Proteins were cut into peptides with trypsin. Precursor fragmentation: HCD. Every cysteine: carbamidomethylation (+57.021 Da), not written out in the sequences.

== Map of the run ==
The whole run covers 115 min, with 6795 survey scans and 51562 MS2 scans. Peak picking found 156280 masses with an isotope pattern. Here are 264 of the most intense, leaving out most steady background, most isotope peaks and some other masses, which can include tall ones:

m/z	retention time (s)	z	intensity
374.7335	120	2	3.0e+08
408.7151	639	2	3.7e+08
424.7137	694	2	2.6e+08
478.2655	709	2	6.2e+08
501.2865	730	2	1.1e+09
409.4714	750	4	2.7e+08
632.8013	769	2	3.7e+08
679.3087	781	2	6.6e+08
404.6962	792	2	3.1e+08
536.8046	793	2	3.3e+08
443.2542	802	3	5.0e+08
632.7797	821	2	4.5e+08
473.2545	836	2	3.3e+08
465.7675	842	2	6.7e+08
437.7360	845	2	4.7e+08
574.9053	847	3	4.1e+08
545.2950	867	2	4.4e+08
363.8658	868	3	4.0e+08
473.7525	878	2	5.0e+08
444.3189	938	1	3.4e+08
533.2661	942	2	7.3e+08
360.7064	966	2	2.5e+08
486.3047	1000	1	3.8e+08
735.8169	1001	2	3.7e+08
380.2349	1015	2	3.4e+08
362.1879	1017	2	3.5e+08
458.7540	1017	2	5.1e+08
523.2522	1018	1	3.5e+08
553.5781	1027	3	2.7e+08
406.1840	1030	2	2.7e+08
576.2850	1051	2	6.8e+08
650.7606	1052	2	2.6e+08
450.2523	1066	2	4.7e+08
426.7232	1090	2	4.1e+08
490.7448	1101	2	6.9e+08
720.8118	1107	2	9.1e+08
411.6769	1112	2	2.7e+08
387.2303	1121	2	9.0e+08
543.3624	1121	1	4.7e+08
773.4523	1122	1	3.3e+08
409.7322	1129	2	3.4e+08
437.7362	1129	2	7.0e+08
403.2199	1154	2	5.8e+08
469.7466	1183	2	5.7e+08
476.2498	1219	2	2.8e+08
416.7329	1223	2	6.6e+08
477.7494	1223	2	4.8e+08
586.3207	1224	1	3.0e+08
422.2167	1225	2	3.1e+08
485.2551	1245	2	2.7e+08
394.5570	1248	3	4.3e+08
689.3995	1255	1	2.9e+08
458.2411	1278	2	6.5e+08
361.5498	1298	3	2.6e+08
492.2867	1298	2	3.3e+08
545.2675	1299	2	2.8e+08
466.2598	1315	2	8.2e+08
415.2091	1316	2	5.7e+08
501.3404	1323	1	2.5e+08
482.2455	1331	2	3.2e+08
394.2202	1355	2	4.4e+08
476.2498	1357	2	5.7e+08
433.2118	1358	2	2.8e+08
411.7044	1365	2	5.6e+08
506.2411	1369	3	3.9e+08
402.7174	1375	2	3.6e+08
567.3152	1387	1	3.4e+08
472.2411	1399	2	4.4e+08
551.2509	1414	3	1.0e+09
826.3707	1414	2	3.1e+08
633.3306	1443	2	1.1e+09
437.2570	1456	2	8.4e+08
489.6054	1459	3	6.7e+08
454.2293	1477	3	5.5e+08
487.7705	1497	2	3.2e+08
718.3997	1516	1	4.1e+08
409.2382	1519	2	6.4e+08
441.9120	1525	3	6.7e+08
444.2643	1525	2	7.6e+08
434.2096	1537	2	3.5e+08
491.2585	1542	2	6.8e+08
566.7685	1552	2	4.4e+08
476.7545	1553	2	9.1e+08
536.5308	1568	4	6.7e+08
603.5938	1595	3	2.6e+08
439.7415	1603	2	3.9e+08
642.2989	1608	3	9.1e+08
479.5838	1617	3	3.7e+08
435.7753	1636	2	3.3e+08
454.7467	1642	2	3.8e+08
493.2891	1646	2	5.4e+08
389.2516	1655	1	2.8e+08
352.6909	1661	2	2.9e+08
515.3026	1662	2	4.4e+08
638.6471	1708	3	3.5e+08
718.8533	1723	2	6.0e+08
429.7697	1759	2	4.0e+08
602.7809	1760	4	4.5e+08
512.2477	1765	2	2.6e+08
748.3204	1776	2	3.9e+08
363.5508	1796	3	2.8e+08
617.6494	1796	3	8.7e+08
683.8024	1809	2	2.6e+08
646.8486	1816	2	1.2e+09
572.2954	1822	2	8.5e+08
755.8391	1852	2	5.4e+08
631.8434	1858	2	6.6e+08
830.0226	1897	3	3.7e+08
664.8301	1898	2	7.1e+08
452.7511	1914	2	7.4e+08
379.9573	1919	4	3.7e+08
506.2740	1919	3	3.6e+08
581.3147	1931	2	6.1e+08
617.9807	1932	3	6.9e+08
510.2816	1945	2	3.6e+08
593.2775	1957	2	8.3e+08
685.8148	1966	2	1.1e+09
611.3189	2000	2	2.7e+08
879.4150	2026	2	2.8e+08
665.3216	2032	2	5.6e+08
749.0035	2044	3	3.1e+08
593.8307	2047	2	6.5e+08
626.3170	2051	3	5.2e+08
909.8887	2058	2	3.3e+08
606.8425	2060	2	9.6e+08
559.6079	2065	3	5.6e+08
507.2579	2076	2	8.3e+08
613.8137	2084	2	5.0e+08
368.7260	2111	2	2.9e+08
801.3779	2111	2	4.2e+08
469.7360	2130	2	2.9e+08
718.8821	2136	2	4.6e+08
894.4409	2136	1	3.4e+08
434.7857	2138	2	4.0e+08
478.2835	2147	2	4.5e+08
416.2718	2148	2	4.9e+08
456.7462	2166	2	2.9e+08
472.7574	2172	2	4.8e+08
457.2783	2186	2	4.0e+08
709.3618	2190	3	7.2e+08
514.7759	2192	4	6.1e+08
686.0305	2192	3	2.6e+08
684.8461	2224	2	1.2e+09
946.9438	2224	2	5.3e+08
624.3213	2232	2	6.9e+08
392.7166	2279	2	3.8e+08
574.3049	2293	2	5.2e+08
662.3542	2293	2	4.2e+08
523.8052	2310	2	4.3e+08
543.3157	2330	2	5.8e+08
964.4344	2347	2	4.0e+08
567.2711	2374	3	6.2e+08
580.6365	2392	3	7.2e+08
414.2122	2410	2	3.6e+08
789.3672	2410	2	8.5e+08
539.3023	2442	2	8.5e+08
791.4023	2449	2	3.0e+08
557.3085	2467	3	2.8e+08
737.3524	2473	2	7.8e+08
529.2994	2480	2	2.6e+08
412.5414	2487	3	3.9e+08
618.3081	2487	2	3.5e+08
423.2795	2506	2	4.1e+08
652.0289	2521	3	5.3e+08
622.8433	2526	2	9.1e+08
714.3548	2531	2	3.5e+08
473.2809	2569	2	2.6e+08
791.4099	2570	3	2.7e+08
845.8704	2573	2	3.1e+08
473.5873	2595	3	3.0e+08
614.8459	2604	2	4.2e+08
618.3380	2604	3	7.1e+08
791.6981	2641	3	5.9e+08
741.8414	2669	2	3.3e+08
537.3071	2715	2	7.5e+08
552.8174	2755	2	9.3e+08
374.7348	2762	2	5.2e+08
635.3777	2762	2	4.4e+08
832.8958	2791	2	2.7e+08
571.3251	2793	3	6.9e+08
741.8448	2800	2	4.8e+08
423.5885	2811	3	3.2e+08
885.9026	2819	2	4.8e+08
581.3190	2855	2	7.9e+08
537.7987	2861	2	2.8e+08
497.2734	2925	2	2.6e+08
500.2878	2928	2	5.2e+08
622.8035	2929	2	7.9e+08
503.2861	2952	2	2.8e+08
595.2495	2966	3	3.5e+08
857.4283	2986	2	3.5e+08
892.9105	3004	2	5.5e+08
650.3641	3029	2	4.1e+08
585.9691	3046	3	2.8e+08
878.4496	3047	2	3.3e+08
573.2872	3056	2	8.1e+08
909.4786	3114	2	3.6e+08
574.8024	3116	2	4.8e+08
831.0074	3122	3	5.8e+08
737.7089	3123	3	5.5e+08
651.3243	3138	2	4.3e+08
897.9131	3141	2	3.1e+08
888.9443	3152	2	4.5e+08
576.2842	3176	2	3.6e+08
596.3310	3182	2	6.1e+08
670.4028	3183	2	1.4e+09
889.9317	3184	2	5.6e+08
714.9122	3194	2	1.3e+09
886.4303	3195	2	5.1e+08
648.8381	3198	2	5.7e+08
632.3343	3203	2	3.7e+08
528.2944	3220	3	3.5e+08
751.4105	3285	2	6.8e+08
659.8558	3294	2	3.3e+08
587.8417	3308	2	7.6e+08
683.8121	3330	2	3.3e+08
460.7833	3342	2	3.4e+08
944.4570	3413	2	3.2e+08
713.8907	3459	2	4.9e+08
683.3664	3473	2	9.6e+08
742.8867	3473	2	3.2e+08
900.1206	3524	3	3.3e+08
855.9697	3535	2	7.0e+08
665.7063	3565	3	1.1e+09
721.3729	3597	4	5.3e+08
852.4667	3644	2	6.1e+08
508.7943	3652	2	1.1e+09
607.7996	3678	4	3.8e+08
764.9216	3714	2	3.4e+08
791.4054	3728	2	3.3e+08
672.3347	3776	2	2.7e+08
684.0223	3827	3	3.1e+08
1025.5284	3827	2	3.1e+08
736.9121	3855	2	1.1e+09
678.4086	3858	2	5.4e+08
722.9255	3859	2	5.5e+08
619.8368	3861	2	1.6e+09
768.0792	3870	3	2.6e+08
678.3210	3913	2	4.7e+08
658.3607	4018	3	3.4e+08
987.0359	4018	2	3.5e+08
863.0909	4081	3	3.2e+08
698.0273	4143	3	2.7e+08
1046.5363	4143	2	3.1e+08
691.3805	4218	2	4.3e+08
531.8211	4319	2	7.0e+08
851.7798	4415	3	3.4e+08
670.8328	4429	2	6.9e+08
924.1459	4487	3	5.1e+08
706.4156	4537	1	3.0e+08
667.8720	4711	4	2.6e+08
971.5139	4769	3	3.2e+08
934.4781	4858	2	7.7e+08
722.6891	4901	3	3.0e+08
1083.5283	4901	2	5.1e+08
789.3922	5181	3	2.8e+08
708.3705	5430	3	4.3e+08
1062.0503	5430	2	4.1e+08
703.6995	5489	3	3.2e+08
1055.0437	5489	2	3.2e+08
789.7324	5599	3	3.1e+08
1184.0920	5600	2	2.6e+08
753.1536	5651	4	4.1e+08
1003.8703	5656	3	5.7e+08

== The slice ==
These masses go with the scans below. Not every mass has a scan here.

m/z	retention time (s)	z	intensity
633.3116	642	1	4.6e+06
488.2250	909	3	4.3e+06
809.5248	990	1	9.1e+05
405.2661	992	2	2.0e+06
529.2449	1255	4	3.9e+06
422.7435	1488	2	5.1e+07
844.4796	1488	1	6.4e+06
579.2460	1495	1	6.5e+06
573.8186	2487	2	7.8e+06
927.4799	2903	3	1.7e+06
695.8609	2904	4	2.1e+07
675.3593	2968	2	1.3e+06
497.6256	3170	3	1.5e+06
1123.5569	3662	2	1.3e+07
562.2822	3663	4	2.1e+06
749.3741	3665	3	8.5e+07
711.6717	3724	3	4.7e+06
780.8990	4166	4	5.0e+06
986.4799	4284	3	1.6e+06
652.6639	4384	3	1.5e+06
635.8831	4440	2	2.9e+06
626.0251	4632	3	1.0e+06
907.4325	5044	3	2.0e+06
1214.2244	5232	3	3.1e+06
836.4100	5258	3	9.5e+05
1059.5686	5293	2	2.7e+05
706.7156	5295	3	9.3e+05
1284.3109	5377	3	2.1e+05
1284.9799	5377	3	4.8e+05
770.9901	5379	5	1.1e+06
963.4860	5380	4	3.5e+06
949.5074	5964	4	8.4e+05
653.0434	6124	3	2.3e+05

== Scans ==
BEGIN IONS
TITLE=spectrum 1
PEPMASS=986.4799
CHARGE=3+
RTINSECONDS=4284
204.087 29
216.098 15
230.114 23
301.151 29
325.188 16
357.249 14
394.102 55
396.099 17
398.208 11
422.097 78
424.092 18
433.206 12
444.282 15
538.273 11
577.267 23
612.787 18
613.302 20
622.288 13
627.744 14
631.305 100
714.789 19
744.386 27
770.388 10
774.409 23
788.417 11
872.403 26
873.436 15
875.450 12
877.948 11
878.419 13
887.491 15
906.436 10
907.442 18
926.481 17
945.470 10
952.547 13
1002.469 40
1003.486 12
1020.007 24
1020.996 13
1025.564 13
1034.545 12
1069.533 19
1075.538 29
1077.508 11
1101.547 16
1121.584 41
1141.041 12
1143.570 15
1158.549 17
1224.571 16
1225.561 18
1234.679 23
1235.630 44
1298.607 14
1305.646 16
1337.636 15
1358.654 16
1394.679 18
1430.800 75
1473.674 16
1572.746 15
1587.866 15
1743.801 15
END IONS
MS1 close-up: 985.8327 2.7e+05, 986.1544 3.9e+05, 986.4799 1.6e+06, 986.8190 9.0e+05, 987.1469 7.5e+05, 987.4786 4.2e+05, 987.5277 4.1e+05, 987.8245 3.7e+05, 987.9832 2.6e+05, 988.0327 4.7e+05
Ions assigned: 433.206 [y5]; 631.305 [y7 +PT]; 744.386 [y8 +I]; 873.436 [y9 +E]; 1002.469 [y10 +E]; 1101.547 [y11 +V]; 577.267 [b11++]; 1224.571 [b12 +A]; 612.787 [b12++]; 1337.636 [b13 +L]; 1394.679 [b14 +G]; 1743.801 [b17 +YAD]; 872.403 [b17++]; 301.151 [y3-H2O]; 613.302 [y7-H2O]; 216.098 [internal TGG]
Sequence: PVASVDHFNADALGYADLVEEIPTGGDGK
Est. probability: 90%

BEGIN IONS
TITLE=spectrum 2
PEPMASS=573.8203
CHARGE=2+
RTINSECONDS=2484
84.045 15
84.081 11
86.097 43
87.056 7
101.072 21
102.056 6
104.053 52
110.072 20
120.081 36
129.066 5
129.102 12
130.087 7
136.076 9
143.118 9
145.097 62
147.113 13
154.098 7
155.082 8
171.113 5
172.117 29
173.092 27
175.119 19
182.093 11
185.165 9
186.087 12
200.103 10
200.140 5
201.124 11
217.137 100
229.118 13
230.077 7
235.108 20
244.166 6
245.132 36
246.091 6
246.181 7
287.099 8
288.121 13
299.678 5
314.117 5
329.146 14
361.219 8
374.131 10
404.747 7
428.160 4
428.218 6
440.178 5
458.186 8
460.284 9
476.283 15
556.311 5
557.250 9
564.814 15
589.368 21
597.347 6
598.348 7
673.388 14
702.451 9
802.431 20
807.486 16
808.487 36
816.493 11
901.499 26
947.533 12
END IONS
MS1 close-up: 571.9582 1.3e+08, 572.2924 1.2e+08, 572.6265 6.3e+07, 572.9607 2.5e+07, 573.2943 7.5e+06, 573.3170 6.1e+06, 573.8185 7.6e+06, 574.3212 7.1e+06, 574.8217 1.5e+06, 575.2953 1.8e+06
Ions assigned: 175.119 [y1 +R]; 476.283 [y4 +STI]; 589.368 [y5 +I]; 702.451 [y6 +I]; 816.493 [y7 +N]; 947.533 [y8 +M]; 200.103 [b2 +QA]; 182.093 [b2-H2O]; 314.117 [b3-NH3]; 428.160 [b4-NH3]; 101.072 [a1]; 564.814 [precursor-H2O++]; 84.045 [imm Q-NH3]; 86.097 [imm L/I]; 87.056 [imm N]; 104.053 [imm M]
Sequence: QAMNIISTIR
Est. probability: 99%

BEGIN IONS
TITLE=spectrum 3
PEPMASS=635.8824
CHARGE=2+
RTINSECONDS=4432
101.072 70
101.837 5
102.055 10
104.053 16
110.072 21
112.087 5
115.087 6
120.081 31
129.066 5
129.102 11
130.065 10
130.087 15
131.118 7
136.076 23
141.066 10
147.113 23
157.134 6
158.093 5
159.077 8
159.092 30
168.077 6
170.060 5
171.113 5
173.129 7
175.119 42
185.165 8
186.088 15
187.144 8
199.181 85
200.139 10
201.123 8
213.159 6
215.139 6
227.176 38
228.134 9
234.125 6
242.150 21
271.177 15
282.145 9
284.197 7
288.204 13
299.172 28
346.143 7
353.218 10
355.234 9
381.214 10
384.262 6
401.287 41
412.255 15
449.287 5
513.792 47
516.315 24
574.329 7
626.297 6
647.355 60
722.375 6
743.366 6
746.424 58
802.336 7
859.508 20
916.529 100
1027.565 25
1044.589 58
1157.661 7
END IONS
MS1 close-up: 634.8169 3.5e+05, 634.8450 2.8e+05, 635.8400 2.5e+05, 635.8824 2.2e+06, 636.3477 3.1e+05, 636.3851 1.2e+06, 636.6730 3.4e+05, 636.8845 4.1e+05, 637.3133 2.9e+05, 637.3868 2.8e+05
Ions assigned: 175.119 [y1 +R]; 288.204 [y2 +L]; 401.287 [y3 +I]; 516.315 [y4 +D]; 647.355 [y5 +M]; 746.424 [y6 +V]; 859.508 [y7 +L]; 916.529 [y8 +G]; 1044.589 [y9 +Q]; 227.176 [b2 +IL]; 355.234 [b3 +Q]; 412.255 [b4 +G]; 158.093 [y1-NH3]; 271.177 [y2-NH3]; 384.262 [y3-NH3]; 1027.565 [y9-NH3]; 513.792 [y9-H2O++]; 199.181 [a2]; 171.113 [internal GL]; 185.165 [internal LV-CO]; 186.088 [internal QG]; 213.159 [internal LV]; 242.150 [internal LQ]; 299.172 [internal LQG]; 346.143 [internal VMD]; 101.072 [imm Q]; 104.053 [imm M]; 112.087 [imm R-NH3]
Sequence: ILQGLVMDILR
Est. probability: 99%

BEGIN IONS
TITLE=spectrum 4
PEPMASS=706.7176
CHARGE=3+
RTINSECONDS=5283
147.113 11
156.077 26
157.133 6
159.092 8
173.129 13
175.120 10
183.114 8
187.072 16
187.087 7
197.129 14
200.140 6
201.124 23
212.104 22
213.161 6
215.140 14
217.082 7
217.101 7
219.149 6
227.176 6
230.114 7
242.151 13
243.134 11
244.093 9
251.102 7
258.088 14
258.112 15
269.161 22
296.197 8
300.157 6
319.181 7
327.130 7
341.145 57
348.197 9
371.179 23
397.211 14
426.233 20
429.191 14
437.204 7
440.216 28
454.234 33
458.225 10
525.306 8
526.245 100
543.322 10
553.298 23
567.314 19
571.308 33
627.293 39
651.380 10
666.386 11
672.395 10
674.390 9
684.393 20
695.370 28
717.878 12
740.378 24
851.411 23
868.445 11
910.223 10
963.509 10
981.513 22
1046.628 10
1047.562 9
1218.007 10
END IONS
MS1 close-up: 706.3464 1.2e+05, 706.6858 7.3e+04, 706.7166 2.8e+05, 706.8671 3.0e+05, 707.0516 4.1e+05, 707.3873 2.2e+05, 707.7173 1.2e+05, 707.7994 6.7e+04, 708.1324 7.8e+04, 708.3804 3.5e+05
Ions assigned: 156.077 [y1 +H]; 269.161 [y2 +L]; 429.191 [y3 +C]; 526.245 [y4 +P]; 627.293 [y5 +T]; 740.378 [y6 +L]; 981.513 [y8 +LQ]; 717.878 [y12++]; 258.112 [b3 +AGE]; 458.225 [b5 +LS]; 571.308 [b6 +L]; 684.393 [b7 +I]; 851.411 [y7-NH3]; 963.509 [y8-H2O]; 440.216 [b5-H2O]; 553.298 [b6-H2O]; 666.386 [b7-H2O]; 230.114 [a3]; 173.129 [internal LS-CO]; 183.114 [internal LS-H2O]; 187.072 [internal GE]; 197.129 [internal LT-H2O]; 201.124 [internal LS]; 212.104 [internal PN]; 215.140 [internal LT]; 227.176 [internal LI]; 242.151 [internal LQ]; 243.134 [internal EL]; 244.093 [internal NE]; 300.157 [internal GEL]; 341.145 [internal PNE]; 454.234 [internal IPNE]; 567.314 [internal PNEIL]; 695.370 [internal PNEILQ]
Sequence: AGELSLIPNEILQLTPCLH
Est. probability: 99%

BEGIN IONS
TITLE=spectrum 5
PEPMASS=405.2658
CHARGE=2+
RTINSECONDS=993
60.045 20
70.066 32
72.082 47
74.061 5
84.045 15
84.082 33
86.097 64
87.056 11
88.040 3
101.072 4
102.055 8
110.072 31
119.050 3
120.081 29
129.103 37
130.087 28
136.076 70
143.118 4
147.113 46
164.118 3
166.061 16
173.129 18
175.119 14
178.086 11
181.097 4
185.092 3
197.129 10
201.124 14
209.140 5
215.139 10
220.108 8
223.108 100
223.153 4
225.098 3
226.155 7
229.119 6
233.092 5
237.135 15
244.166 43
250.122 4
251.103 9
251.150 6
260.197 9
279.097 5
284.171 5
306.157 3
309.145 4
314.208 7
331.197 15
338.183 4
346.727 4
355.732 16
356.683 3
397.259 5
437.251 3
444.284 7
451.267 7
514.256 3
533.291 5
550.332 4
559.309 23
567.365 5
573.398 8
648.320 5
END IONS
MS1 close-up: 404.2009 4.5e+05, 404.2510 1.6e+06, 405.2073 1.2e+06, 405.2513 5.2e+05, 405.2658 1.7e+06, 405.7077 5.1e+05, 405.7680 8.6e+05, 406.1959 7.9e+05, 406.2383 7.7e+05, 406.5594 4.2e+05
Ions assigned: 147.113 [y1 +K]; 260.197 [y2 +I]; 573.398 [y5 +SIL]; 355.732 [y6++ +H]; 237.135 [b2 +VH]; 437.251 [b4 +SI]; 550.332 [b5 +L]; 129.103 [y1-H2O]; 130.087 [y1-NH3]; 346.727 [y6-H2O++]; 306.157 [b3-H2O]; 209.140 [a2]; 314.208 [internal SIL]; 338.183 [internal HSI]; 451.267 [internal HSIL]; 60.045 [imm S]; 72.082 [imm V]; 84.082 [imm K-NH3]; 86.097 [imm L/I]; 110.072 [imm H]
Sequence: VHSILIK
Est. probability: 98%

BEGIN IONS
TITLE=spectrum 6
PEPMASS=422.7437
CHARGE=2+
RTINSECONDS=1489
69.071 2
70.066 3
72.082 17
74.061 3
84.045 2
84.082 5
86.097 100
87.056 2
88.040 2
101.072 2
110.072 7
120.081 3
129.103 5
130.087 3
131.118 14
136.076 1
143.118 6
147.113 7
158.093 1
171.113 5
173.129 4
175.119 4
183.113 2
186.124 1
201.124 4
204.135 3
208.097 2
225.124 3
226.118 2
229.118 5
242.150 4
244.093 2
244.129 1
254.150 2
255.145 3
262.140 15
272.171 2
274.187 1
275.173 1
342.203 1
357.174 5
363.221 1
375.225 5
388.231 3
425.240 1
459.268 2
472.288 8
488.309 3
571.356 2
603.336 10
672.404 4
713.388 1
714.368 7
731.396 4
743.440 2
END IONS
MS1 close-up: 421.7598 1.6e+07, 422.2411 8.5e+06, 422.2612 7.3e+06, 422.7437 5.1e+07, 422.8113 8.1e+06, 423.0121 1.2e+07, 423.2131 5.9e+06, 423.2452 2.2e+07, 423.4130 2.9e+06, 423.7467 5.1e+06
Ions assigned: 147.113 [y1 +K]; 262.140 [y2 +D]; 375.225 [y3 +I]; 488.309 [y4 +L]; 603.336 [y5 +D]; 731.396 [y6 +Q]; 242.150 [b2 +LQ]; 357.174 [b3 +D]; 129.103 [y1-H2O]; 130.087 [y1-NH3]; 244.129 [y2-H2O]; 713.388 [y6-H2O]; 714.368 [y6-NH3]; 225.124 [b2-NH3]; 201.124 [internal DL-CO]; 229.118 [internal DL]; 244.093 [internal QD]; 342.203 [internal DLI]; 84.045 [imm Q-NH3]; 84.082 [imm K-NH3]; 86.097 [imm L/I]; 88.040 [imm D]; 101.072 [imm Q]
Sequence: LQDLIDK
Est. probability: 99%

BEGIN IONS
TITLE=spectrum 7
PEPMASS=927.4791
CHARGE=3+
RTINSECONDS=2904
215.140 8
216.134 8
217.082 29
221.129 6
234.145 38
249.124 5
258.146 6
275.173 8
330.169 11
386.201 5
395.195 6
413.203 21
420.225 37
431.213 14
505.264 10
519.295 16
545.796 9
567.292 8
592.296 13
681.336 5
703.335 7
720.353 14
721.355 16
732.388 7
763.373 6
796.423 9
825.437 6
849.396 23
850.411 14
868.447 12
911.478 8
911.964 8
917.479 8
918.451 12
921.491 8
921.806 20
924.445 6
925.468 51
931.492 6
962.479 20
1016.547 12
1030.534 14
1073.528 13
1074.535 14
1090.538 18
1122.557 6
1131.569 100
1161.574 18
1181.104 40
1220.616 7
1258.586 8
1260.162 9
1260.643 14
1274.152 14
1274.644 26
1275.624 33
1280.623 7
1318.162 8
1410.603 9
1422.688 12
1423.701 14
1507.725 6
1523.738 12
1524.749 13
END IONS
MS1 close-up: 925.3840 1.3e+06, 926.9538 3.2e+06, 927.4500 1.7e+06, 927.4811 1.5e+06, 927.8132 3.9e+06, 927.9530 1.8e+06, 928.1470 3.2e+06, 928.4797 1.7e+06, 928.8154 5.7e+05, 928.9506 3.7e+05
Ions assigned: 234.145 [y2 +SK]; 420.225 [y3 +W]; 519.295 [y4 +V]; 721.355 [y6 +SD]; 931.492 [y8 +PI]; 1220.616 [y22++]; 567.292 [b5]; 681.336 [b6 +N]; 545.796 [b10++]; 732.388 [b13++ +PLY]; 796.423 [b14++ +Q]; 868.447 [b16++ +GS]; 925.468 [b17++ +N]; 1030.534 [b19++ +PI]; 1131.569 [b21++ +SD]; 1181.104 [b22++ +V]; 1274.152 [b23++ +W]; 216.134 [y2-H2O]; 703.335 [y6-H2O]; 1122.557 [b21-H2O++]; 921.806 [precursor-NH3+++]; 413.203 [internal PISD]; 1274.644 [b23++ iso1]
Sequence: SPRPENPGVRPLYQGSNPISDVWSK
Est. probability: 99%
Apparently also in the isolation window: SEITFNAQLEQSTEQK, charge 2, m/z 926.95; its peaks: 217.082 [b2]; 275.173 [y2]; 330.169 [b3]; 431.213 [b4]; 505.264 [y4]; 592.296 [y5]; 720.353 [y6]; 849.396 [y7]; 962.479 [y8]; 1090.538 [y9]; 1161.574 [y10]; 1275.624 [y11]; 1422.688 [y12]; 1523.738 [y13]

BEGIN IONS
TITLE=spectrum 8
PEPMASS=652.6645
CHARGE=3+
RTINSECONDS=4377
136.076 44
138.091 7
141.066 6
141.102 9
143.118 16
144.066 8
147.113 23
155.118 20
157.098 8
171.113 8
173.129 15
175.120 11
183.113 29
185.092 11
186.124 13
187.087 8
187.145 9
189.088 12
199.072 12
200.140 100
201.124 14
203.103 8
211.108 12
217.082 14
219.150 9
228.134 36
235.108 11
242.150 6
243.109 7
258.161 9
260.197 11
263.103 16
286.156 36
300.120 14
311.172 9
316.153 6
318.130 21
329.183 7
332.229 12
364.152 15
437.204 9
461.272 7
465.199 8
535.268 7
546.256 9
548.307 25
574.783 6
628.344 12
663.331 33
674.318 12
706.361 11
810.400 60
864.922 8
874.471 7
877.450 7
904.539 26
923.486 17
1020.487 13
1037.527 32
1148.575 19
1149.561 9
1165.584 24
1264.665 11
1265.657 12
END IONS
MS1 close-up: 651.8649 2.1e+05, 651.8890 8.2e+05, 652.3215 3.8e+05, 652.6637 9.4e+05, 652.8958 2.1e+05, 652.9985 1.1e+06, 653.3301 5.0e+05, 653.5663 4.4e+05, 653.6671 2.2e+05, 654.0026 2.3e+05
Ions assigned: 147.113 [y1 +K]; 332.229 [y3 +GK]; 461.272 [y4 +E]; 548.307 [y5 +S]; 663.331 [y6 +D]; 810.400 [y7 +F]; 923.486 [y8 +L]; 1037.527 [y9 +N]; 1165.584 [y10 +Q]; 1264.665 [y11 +V]; 706.361 [y12++ +F]; 864.922 [y15++ +TTD]; 228.134 [b2 +NL]; 329.183 [b3 +T]; 574.783 [y10-NH3++]; 211.108 [b2-NH3]; 311.172 [b3-H2O]; 674.318 [b6-H2O]; 200.140 [a2]; 185.092 [internal TT-H2O]; 186.124 [internal GK]; 189.088 [internal TD-CO]; 199.072 [internal TD-H2O]; 203.103 [internal TT]; 217.082 [internal TD]; 235.108 [internal DF-CO]; 243.109 [internal QN]; 263.103 [internal DF]; 300.120 [internal TTD-H2O]; 318.130 [internal TTD]; 364.152 [internal TDF]; 465.199 [internal TTDF]
Sequence: NLTTDFVQNLFDSEGKK
Est. probability: 99%

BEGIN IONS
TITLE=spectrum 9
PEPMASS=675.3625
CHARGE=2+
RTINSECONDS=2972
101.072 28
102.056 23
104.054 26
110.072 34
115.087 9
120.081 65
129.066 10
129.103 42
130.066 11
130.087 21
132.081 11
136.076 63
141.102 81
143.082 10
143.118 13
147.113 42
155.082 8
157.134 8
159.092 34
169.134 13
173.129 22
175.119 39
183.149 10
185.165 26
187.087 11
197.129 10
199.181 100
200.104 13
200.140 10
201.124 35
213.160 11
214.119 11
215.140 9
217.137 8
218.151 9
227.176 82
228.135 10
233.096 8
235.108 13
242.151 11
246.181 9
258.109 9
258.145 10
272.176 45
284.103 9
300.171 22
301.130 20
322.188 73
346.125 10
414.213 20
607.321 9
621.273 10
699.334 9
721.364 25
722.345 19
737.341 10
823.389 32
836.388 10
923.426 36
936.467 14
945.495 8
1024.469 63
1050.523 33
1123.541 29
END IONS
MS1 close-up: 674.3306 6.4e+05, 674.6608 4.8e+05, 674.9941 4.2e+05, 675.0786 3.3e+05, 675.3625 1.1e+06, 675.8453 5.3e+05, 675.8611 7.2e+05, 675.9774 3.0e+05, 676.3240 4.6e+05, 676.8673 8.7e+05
Ions assigned: 175.119 [y1 +R]; 322.188 [y2 +F]; 607.321 [y5 +GLD]; 721.364 [y6 +N]; 836.388 [y7 +D]; 923.426 [y8 +S]; 1024.469 [y9 +T]; 1123.541 [y10 +V]; 227.176 [b2 +LL]; 199.181 [a2]; 120.081 [imm F]
Sequence: LLVTSDNGLDFR
Est. probability: 90%
Apparently also in the isolation window: IWNLTSEEMVK, charge 2, m/z 675.34; its peaks: 147.113 [y1]; 246.181 [y2]; 300.171 [b2]; 414.213 [b3]; 722.345 [y6]; 823.389 [y7]; 936.467 [y8]; 1050.523 [y9]

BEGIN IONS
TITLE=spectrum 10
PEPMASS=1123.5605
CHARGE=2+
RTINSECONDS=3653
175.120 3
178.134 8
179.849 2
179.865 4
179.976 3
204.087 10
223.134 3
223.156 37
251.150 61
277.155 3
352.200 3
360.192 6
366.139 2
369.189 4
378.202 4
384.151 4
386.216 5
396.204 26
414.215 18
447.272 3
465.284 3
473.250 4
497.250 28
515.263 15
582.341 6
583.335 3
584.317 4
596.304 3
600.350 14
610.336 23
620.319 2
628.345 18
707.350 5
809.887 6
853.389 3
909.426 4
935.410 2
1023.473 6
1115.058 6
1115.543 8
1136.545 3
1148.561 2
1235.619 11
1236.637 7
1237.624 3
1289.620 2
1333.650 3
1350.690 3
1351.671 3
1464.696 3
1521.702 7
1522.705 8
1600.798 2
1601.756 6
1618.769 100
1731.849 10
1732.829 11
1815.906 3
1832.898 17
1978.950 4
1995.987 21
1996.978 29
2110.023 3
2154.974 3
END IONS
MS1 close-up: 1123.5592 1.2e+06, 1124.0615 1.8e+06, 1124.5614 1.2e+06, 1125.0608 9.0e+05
Ions assigned: 175.120 [y1 +R]; 386.216 [y3 +PN]; 473.250 [y4 +S]; 620.319 [y5 +F]; 707.350 [y6 +S]; 909.426 [y8 +AM]; 1023.473 [y9 +N]; 1136.545 [y10 +I]; 1235.619 [y11 +V]; 1464.696 [y13 +ND]; 1521.702 [y14 +G]; 1618.769 [y15 +P]; 809.887 [y15++]; 1731.849 [y16 +L]; 1832.898 [y17 +T]; 1995.987 [y18 +Y]; 251.150 [b2 +HL]; 414.215 [b3 +Y]; 515.263 [b4 +T]; 628.345 [b5 +L]; 369.189 [y3-NH3]; 1601.756 [y15-NH3]; 1978.950 [y18-NH3]; 396.204 [b3-H2O]; 497.250 [b4-H2O]; 610.336 [b5-H2O]; 223.156 [a2]; 600.350 [a5]; 1115.058 [precursor-NH3++]; 277.155 [internal LY]; 360.192 [internal LYT-H2O]; 378.202 [internal LYT]; 384.151 [internal PGND]; 596.304 [internal PGNDVI]; 1522.705 [y14 iso1]; 1996.978 [y18 iso1]
Sequence: HLYTLPGNDVINAMSFSPNR
Est. probability: 99%

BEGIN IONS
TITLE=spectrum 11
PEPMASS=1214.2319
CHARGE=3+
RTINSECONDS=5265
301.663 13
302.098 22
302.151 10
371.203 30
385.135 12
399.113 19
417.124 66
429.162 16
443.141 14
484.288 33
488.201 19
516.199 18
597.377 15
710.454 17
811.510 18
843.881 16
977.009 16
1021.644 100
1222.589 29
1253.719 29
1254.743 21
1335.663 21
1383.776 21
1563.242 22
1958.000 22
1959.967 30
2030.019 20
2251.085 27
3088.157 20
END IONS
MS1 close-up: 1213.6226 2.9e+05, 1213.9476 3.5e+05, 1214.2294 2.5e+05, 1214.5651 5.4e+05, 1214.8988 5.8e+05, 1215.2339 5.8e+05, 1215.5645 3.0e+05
Ions assigned: 371.203 [y3 +SHK]; 484.288 [y4 +L]; 597.377 [y5 +I]; 710.454 [y6 +L]; 811.510 [y7 +T]; 1021.644 [y9 +PL]; 1253.719 [y11 +TM]; 1958.000 [y17]; 1563.242 [y29++]; 302.098 [b3 +DGE]; 417.124 [b4 +D]; 516.199 [b5 +V]; 399.113 [b4-H2O]; 488.201 [a5]; 302.151 [internal GIM]
Sequence: DGEDVGAGDQGIMFGYATDETEETMPLTLILSHK
Est. probability: 90%

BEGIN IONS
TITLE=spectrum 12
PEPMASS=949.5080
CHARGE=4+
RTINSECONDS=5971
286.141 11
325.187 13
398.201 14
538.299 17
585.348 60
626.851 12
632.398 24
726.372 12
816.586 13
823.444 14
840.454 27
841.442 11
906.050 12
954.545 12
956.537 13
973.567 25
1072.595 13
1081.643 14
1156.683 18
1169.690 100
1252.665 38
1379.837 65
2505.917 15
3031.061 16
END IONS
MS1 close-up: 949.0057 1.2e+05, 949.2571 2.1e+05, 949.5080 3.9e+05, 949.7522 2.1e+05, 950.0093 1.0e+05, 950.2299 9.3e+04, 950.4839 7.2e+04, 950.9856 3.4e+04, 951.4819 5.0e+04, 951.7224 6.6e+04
Ions assigned: 632.398 [y6]; 973.567 [y9 +QNV]; 1169.690 [y11 +PV]; 585.348 [y11++]; 1379.837 [y13 +PI]; 956.537 [y9-NH3]; 398.201 [b4-H2O]; 726.372 [b7-H2O]; 840.454 [b8-NH3]; 286.141 [internal DLG]; 325.187 [internal PVQ]; 538.299 [internal PVQNV]
Sequence: LSNTLNTLLVDLGLDDDEGTNAEPIPVQNVTASILK selected as M+2
Est. probability: 55%

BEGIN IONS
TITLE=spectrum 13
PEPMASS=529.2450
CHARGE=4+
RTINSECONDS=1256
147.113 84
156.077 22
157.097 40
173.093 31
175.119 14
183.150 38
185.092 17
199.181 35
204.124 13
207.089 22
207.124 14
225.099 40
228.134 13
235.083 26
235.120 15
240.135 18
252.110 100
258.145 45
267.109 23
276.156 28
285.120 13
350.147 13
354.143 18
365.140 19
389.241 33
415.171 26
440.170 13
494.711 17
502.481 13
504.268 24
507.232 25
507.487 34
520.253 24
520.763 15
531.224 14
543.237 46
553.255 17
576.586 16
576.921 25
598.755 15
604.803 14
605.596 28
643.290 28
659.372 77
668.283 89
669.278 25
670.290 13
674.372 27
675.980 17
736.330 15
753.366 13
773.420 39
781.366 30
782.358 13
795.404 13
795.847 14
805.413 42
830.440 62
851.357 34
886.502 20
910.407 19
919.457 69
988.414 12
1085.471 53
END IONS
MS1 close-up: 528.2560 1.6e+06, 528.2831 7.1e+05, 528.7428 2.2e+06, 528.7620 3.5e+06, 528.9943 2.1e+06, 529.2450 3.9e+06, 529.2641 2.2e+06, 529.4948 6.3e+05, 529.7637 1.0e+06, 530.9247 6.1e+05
Ions assigned: 147.113 [y1 +K]; 736.330 [y6]; 851.357 [y7 +D]; 988.414 [y8 +H]; 494.711 [y8++]; 1085.471 [y9 +P]; 543.237 [y9++]; 795.847 [y13++]; 576.586 [y14+++ +H]; 605.596 [y15+++ +S]; 643.290 [y16+++ +I]; 185.092 [b2 +SP]; 598.755 [y10-NH3++]; 157.097 [a2]; 350.147 [internal PHD]; 354.143 [internal SHE]; 576.921 [y14+++ iso1]
Sequence: SPISHETFQPHDECNSVK selected as M+2
Est. probability: 99%

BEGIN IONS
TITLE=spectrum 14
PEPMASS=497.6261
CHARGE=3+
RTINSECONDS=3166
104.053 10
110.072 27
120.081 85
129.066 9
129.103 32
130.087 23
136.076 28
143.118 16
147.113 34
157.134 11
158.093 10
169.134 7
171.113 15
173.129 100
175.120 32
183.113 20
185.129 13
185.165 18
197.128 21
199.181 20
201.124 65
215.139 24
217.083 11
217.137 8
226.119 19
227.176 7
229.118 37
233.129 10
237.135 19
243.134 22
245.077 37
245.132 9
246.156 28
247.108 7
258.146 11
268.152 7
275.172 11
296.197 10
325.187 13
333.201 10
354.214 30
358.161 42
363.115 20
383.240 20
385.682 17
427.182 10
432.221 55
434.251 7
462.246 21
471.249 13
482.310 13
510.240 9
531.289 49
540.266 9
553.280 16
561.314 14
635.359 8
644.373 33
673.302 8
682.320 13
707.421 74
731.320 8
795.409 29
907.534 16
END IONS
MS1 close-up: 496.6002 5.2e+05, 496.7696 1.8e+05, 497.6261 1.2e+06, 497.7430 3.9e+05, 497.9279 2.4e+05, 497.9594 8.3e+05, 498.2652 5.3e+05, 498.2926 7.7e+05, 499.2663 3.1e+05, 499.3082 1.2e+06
Ions assigned: 147.113 [y1 +K]; 383.240 [y3 +HV]; 482.310 [y4 +V]; 707.421 [y6 +PQ]; 354.214 [y6++]; 907.534 [y8 +SL]; 229.118 [b2 +LD]; 358.161 [b3 +E]; 471.249 [b4 +L]; 129.103 [y1-H2O]; 130.087 [y1-NH3]; 201.124 [a2]; 325.187 [internal PQV]; 462.246 [internal PQVH]; 561.314 [internal PQVHV]; 110.072 [imm H]
Sequence: LDELLSLPQVHVK
Est. probability: 99%

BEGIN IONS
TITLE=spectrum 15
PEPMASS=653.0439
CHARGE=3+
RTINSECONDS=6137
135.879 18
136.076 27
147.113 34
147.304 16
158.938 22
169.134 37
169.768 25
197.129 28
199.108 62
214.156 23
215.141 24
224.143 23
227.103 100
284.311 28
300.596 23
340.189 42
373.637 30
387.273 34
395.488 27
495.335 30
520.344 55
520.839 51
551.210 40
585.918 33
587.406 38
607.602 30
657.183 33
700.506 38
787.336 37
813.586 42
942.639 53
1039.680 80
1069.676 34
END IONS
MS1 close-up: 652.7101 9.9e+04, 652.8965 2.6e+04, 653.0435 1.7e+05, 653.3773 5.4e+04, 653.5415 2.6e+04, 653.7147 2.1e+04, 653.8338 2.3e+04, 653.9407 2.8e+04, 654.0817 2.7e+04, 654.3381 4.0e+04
Ions assigned: 147.113 [y1 +K]; 587.406 [y5]; 700.506 [y6 +L]; 813.586 [y7 +I]; 942.639 [y8 +E]; 1039.680 [y9 +P]; 520.344 [y9++]; 551.210 [b5]; 787.336 [b8-NH3]; 340.189 [internal IPE]; 136.076 [imm Y]
Sequence: SADNYGPVIPEILLTILK selected as M+1
Est. probability: 90%

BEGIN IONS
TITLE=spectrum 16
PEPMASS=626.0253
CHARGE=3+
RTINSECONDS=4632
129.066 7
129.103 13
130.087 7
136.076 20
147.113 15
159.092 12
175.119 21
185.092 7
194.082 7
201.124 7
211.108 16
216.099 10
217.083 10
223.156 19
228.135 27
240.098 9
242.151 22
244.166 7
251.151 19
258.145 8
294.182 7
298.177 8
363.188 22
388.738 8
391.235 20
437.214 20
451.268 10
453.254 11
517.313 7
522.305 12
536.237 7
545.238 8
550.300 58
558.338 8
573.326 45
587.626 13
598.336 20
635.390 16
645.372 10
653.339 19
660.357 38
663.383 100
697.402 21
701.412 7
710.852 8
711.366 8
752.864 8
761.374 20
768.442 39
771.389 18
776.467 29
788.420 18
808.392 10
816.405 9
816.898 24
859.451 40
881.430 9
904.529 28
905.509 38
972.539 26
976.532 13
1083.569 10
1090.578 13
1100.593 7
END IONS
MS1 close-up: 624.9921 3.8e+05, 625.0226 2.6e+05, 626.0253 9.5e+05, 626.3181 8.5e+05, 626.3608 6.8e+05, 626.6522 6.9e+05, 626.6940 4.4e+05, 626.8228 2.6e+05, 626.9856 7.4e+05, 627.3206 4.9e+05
Ions assigned: 147.113 [y1 +K]; 363.188 [y3 +SE]; 573.326 [y5 +PL]; 660.357 [y6 +S]; 788.420 [y7 +Q]; 859.451 [y8 +A]; 972.539 [y9 +L]; 1100.593 [y10 +Q]; 251.151 [b2 +HI]; 437.214 [b4 +AD]; 550.300 [b5 +L]; 663.383 [b6 +L]; 776.467 [b7 +I]; 388.738 [b7++]; 904.529 [b8 +Q]; 129.103 [y1-H2O]; 130.087 [y1-NH3]; 258.145 [y2-H2O]; 771.389 [y7-NH3]; 1083.569 [y10-NH3]; 598.336 [y11-H2O++]; 645.372 [b6-H2O]; 223.156 [a2]; 522.305 [a5]; 635.390 [a6]; 185.092 [internal SP]; 201.124 [internal LS]; 216.099 [internal QS]; 217.083 [internal SE]; 242.151 [internal IQ]; 298.177 [internal SPL]
Sequence: HIADLLIQLAQSPLSEK
Est. probability: 99%

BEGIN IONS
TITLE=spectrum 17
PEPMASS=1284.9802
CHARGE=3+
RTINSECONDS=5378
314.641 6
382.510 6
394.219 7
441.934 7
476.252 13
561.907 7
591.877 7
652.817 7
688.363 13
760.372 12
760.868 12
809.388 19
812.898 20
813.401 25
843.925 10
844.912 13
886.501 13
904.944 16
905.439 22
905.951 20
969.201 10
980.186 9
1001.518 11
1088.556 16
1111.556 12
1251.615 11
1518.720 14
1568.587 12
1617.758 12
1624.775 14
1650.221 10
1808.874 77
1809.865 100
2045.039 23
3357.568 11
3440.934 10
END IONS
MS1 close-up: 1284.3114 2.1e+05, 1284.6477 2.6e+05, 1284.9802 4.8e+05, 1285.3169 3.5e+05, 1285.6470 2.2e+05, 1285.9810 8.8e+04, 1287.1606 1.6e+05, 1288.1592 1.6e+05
Ions assigned: 688.363 [y6]; 394.219 [y7++ +V]; 886.501 [y8 +V]; 1001.518 [y9 +D]; 1088.556 [y10 +S]; 1251.615 [y11 +Y]; 1624.775 [y14 +PFE]; 812.898 [y14++]; 1808.874 [y16 +PS]; 904.944 [y16++]; 476.252 [b5]; 1518.720 [b15]; 1617.758 [b16 +V]; 809.388 [b16++]; 844.912 [b17++ +A]; 813.401 [y14++ iso1]; 905.439 [y16++ iso1]; 1809.865 [y16 iso1]
Sequence: AGAYLMSDMAHISGLVAAGLIPSPFEYSDVVTTTTHK selected as M+2
Est. probability: 90%

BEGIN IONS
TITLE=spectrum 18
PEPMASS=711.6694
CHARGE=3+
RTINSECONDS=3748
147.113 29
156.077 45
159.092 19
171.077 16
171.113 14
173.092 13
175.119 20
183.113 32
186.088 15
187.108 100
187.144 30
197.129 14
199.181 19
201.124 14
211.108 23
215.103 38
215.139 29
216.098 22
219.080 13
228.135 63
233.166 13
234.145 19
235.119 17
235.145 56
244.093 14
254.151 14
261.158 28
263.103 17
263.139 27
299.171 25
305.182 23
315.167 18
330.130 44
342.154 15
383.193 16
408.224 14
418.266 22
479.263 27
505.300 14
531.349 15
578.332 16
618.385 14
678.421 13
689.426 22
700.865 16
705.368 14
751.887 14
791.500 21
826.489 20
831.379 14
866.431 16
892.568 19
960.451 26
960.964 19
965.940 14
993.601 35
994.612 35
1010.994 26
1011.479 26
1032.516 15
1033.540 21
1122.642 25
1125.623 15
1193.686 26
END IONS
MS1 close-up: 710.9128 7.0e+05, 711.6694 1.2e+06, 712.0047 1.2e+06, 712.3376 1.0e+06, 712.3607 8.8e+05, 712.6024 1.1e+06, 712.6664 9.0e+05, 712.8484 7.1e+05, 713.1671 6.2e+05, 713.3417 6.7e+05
Ions assigned: 147.113 [y1 +K]; 505.300 [y5]; 618.385 [y6 +L]; 689.426 [y7 +A]; 826.489 [y8 +H]; 1125.623 [y11 +ADL]; 700.865 [y14++ +SGM]; 215.103 [b2 +DV]; 330.130 [b3 +D]; 187.108 [a2]
Sequence: DVDMGNTSGMADLHALTSGLK
Est. probability: 90%
Apparently also in the isolation window: LNAETTLFIIASK, charge 2, m/z 710.91; its peaks: 228.135 [b2]; 234.145 [y2]; 299.171 [b3]; 305.182 [y3]; 418.266 [y4]; 531.349 [y5]; 678.421 [y6]; 791.500 [y7]; 993.601 [y9]; 1122.642 [y10]; 1193.686 [y11]

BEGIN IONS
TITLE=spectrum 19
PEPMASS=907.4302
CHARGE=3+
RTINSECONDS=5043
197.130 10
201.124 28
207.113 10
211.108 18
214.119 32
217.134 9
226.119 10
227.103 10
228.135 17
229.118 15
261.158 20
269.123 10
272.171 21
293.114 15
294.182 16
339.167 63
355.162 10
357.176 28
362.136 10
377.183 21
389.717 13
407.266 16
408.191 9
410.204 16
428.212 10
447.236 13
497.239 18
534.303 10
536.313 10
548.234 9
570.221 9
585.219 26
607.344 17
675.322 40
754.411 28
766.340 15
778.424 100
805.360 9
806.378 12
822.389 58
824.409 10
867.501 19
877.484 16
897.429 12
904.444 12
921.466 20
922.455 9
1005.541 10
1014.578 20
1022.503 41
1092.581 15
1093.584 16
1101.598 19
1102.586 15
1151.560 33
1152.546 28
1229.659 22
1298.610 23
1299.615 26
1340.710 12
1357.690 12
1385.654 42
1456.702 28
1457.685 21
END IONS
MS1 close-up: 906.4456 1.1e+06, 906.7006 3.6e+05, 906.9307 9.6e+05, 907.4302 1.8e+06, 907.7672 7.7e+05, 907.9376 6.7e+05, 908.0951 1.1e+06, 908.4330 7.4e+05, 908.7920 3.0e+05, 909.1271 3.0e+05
Ions assigned: 294.182 [y2 +FK]; 407.266 [y3 +L]; 536.313 [y4 +E]; 607.344 [y5 +A]; 754.411 [y6 +F]; 867.501 [y7 +L]; 1014.578 [y8 +F]; 1101.598 [y9 +S]; 1229.659 [y10 +Q]; 214.119 [b2 +NV]; 377.183 [b3 +Y]; 1340.710 [y11-NH3]
Sequence: NVYESSPEQDDVQQSFLFAELFK
Est. probability: 99%
Apparently also in the isolation window: EVQASFETVFGGNWNK, charge 2, m/z 906.93; its peaks: 229.118 [b2]; 261.158 [y2]; 357.176 [b3]; 428.212 [b4]; 447.236 [y3]; 675.322 [y6]; 822.389 [y7]; 921.466 [y8]; 1022.503 [y9]; 1385.654 [y12]

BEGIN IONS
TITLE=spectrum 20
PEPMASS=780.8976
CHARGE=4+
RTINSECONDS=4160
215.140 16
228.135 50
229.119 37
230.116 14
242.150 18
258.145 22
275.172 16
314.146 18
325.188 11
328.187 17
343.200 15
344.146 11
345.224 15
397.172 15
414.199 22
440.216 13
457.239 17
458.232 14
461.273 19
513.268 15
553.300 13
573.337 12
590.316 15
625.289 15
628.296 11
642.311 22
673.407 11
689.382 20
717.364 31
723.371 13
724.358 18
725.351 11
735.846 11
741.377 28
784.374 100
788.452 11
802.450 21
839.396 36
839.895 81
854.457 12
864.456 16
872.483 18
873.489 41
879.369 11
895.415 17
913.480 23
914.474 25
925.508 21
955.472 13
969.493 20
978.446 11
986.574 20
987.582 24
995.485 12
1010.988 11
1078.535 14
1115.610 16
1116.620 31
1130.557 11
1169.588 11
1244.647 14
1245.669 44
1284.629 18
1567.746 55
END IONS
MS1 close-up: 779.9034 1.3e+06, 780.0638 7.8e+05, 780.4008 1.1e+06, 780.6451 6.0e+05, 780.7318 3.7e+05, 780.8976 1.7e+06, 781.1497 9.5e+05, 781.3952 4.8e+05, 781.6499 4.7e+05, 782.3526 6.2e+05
Ions assigned: 275.172 [y2 +QK]; 461.273 [y4 +SV]; 590.316 [y5 +E]; 689.382 [y6 +V]; 788.452 [y7 +V]; 925.508 [y8 +H]; 1169.588 [y10 +ED]; 735.846 [y12++ +WD]; 1567.746 [y13 +P]; 784.374 [y13++]; 955.472 [y16++ +TIQ]; 228.135 [b2 +LN]; 414.199 [b4 +AD]; 513.268 [b5 +V]; 642.311 [b6 +E]; 741.377 [b7 +V]; 854.457 [b8 +I]; 969.493 [b9 +D]; 258.145 [y2-NH3]; 839.396 [y14-H2O++]; 839.895 [y14-NH3++]; 1010.988 [y17-NH3++]; 397.172 [b4-NH3]; 625.289 [b6-NH3]; 723.371 [b7-H2O]; 724.358 [b7-NH3]; 215.140 [internal TI]; 229.119 [internal VE]; 230.116 [internal QT]; 242.150 [internal LQ]; 325.188 [internal LQT-H2O]; 328.187 [internal VEV]; 343.200 [internal LQT]; 344.146 [internal DVE]
Sequence: LNADVEVIDLQTIQPWDEDHVVESVQK selected as M+1
Est. probability: 98%

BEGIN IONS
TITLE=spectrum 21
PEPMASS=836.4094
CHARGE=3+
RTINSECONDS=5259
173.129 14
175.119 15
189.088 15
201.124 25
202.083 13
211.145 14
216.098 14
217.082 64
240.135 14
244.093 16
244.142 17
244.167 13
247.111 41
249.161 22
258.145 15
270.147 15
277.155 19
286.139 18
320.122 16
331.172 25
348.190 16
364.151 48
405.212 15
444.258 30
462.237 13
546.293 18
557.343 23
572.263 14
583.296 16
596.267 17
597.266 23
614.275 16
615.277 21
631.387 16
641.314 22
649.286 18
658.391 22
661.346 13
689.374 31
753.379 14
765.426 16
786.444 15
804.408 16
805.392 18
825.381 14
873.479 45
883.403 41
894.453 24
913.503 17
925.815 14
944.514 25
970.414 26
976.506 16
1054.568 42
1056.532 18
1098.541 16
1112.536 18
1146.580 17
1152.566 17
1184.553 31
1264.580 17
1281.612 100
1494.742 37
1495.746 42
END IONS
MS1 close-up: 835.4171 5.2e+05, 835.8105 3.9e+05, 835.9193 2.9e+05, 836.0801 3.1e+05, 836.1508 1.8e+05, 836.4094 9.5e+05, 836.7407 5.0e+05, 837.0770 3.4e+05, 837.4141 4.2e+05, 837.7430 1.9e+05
Ions assigned: 883.403 [y7]; 1184.553 [y10 +STL]; 1281.612 [y11 +P]; 641.314 [y11++]; 217.082 [b2 +SE]; 364.151 [b3 +F]; 1112.536 [b10]; 1264.580 [y11-NH3]; 189.088 [a2]; 286.139 [internal PST]; 348.190 [internal FLS]; 462.237 [internal LFSN]
Sequence: SEFLSSLFSNLPSTLNAQEYMK selected as M+1
Est. probability: 50%
Next best: SEFLSSLFSN[+0.9840]LPSTLNAQEYMK (20%)
A deamidated peptide is hard to tell from a heavier isotope of the unmodified one.

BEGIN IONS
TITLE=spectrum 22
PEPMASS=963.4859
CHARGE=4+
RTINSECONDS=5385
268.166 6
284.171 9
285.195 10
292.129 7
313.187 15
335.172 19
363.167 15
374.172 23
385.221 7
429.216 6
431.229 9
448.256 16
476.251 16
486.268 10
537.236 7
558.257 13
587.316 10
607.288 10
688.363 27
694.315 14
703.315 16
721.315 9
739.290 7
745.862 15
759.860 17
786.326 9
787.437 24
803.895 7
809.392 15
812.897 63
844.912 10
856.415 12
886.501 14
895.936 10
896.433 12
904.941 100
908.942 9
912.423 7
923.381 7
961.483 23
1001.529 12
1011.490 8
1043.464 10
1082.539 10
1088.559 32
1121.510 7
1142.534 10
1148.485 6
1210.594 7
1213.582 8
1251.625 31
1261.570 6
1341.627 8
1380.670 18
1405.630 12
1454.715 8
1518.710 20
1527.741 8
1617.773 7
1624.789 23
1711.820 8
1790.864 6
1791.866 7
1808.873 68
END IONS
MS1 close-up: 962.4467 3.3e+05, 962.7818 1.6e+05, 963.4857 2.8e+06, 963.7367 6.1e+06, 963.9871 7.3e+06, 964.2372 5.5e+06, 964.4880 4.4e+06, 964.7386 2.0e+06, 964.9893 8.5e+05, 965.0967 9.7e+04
Ions assigned: 284.171 [y2 +HK]; 385.221 [y3 +T]; 486.268 [y4 +T]; 587.316 [y5 +T]; 688.363 [y6 +T]; 787.437 [y7 +V]; 886.501 [y8 +V]; 1001.529 [y9 +D]; 1088.559 [y10 +S]; 1251.625 [y11 +Y]; 1380.670 [y12 +E]; 1527.741 [y13 +F]; 1624.789 [y14 +P]; 812.897 [y14++]; 1711.820 [y15 +S]; 856.415 [y15++]; 1808.873 [y16 +P]; 904.941 [y16++]; 961.483 [y17++ +I]; 363.167 [b4]; 476.251 [b5 +L]; 607.288 [b6 +M]; 1148.485 [b11]; 1261.570 [b12 +I]; 1405.630 [b14 +SG]; 703.315 [b14++]; 1518.710 [b15 +L]; 759.860 [b15++]; 1617.773 [b16 +V]; 809.392 [b16++]; 844.912 [b17++ +A]; 908.942 [b19++ +AG]; 803.895 [y14-H2O++]; 1790.864 [y16-H2O]; 895.936 [y16-H2O++]; 896.433 [y16-NH3++]; 335.172 [a4]; 448.256 [a5]; 292.129 [internal GAY]; 313.187 [internal AAGL]; 374.172 [internal PFE]; 429.216 [internal PSPF]; 537.236 [internal PFEY]; 558.257 [internal PSPFE]; 739.290 [internal PFEYSD]; 1791.866 [y16-H2O iso1]
Sequence: AGAYLMSDMAHISGLVAAGLIPSPFEYSDVVTTTTHK
Est. probability: 99%

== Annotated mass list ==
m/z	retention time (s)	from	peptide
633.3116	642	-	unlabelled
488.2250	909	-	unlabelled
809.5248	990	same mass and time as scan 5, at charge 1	VHSILIK
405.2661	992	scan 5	VHSILIK
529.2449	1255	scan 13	SPISHETFQPHDECNSVK selected as M+2
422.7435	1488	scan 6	LQDLIDK
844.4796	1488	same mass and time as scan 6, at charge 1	LQDLIDK
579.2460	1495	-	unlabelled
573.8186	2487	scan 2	QAMNIISTIR
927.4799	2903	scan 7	SPRPENPGVRPLYQGSNPISDVWSK
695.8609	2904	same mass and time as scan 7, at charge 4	SPRPENPGVRPLYQGSNPISDVWSK
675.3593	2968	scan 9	LLVTSDNGLDFR
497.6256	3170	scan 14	LDELLSLPQVHVK
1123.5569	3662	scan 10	HLYTLPGNDVINAMSFSPNR
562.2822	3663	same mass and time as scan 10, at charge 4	HLYTLPGNDVINAMSFSPNR
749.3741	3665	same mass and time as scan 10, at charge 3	HLYTLPGNDVINAMSFSPNR
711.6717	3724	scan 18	DVDMGNTSGMADLHALTSGLK
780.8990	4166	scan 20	LNADVEVIDLQTIQPWDEDHVVESVQK selected as M+1
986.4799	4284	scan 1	PVASVDHFNADALGYADLVEEIPTGGDGK
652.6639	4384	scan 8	NLTTDFVQNLFDSEGKK
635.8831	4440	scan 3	ILQGLVMDILR
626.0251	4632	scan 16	HIADLLIQLAQSPLSEK
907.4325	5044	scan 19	NVYESSPEQDDVQQSFLFAELFK
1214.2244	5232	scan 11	DGEDVGAGDQGIMFGYATDETEETMPLTLILSHK
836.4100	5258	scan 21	SEFLSSLFSNLPSTLNAQEYMK selected as M+1 (uncertain)
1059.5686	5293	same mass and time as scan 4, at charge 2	AGELSLIPNEILQLTPCLH
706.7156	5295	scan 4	AGELSLIPNEILQLTPCLH
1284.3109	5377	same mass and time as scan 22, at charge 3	AGAYLMSDMAHISGLVAAGLIPSPFEYSDVVTTTTHK
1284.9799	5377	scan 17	AGAYLMSDMAHISGLVAAGLIPSPFEYSDVVTTTTHK selected as M+2
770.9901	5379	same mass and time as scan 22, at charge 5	AGAYLMSDMAHISGLVAAGLIPSPFEYSDVVTTTTHK
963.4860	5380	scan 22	AGAYLMSDMAHISGLVAAGLIPSPFEYSDVVTTTTHK
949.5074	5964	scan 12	LSNTLNTLLVDLGLDDDEGTNAEPIPVQNVTASILK selected as M+2 (uncertain)
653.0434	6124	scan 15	SADNYGPVIPEILLTILK selected as M+1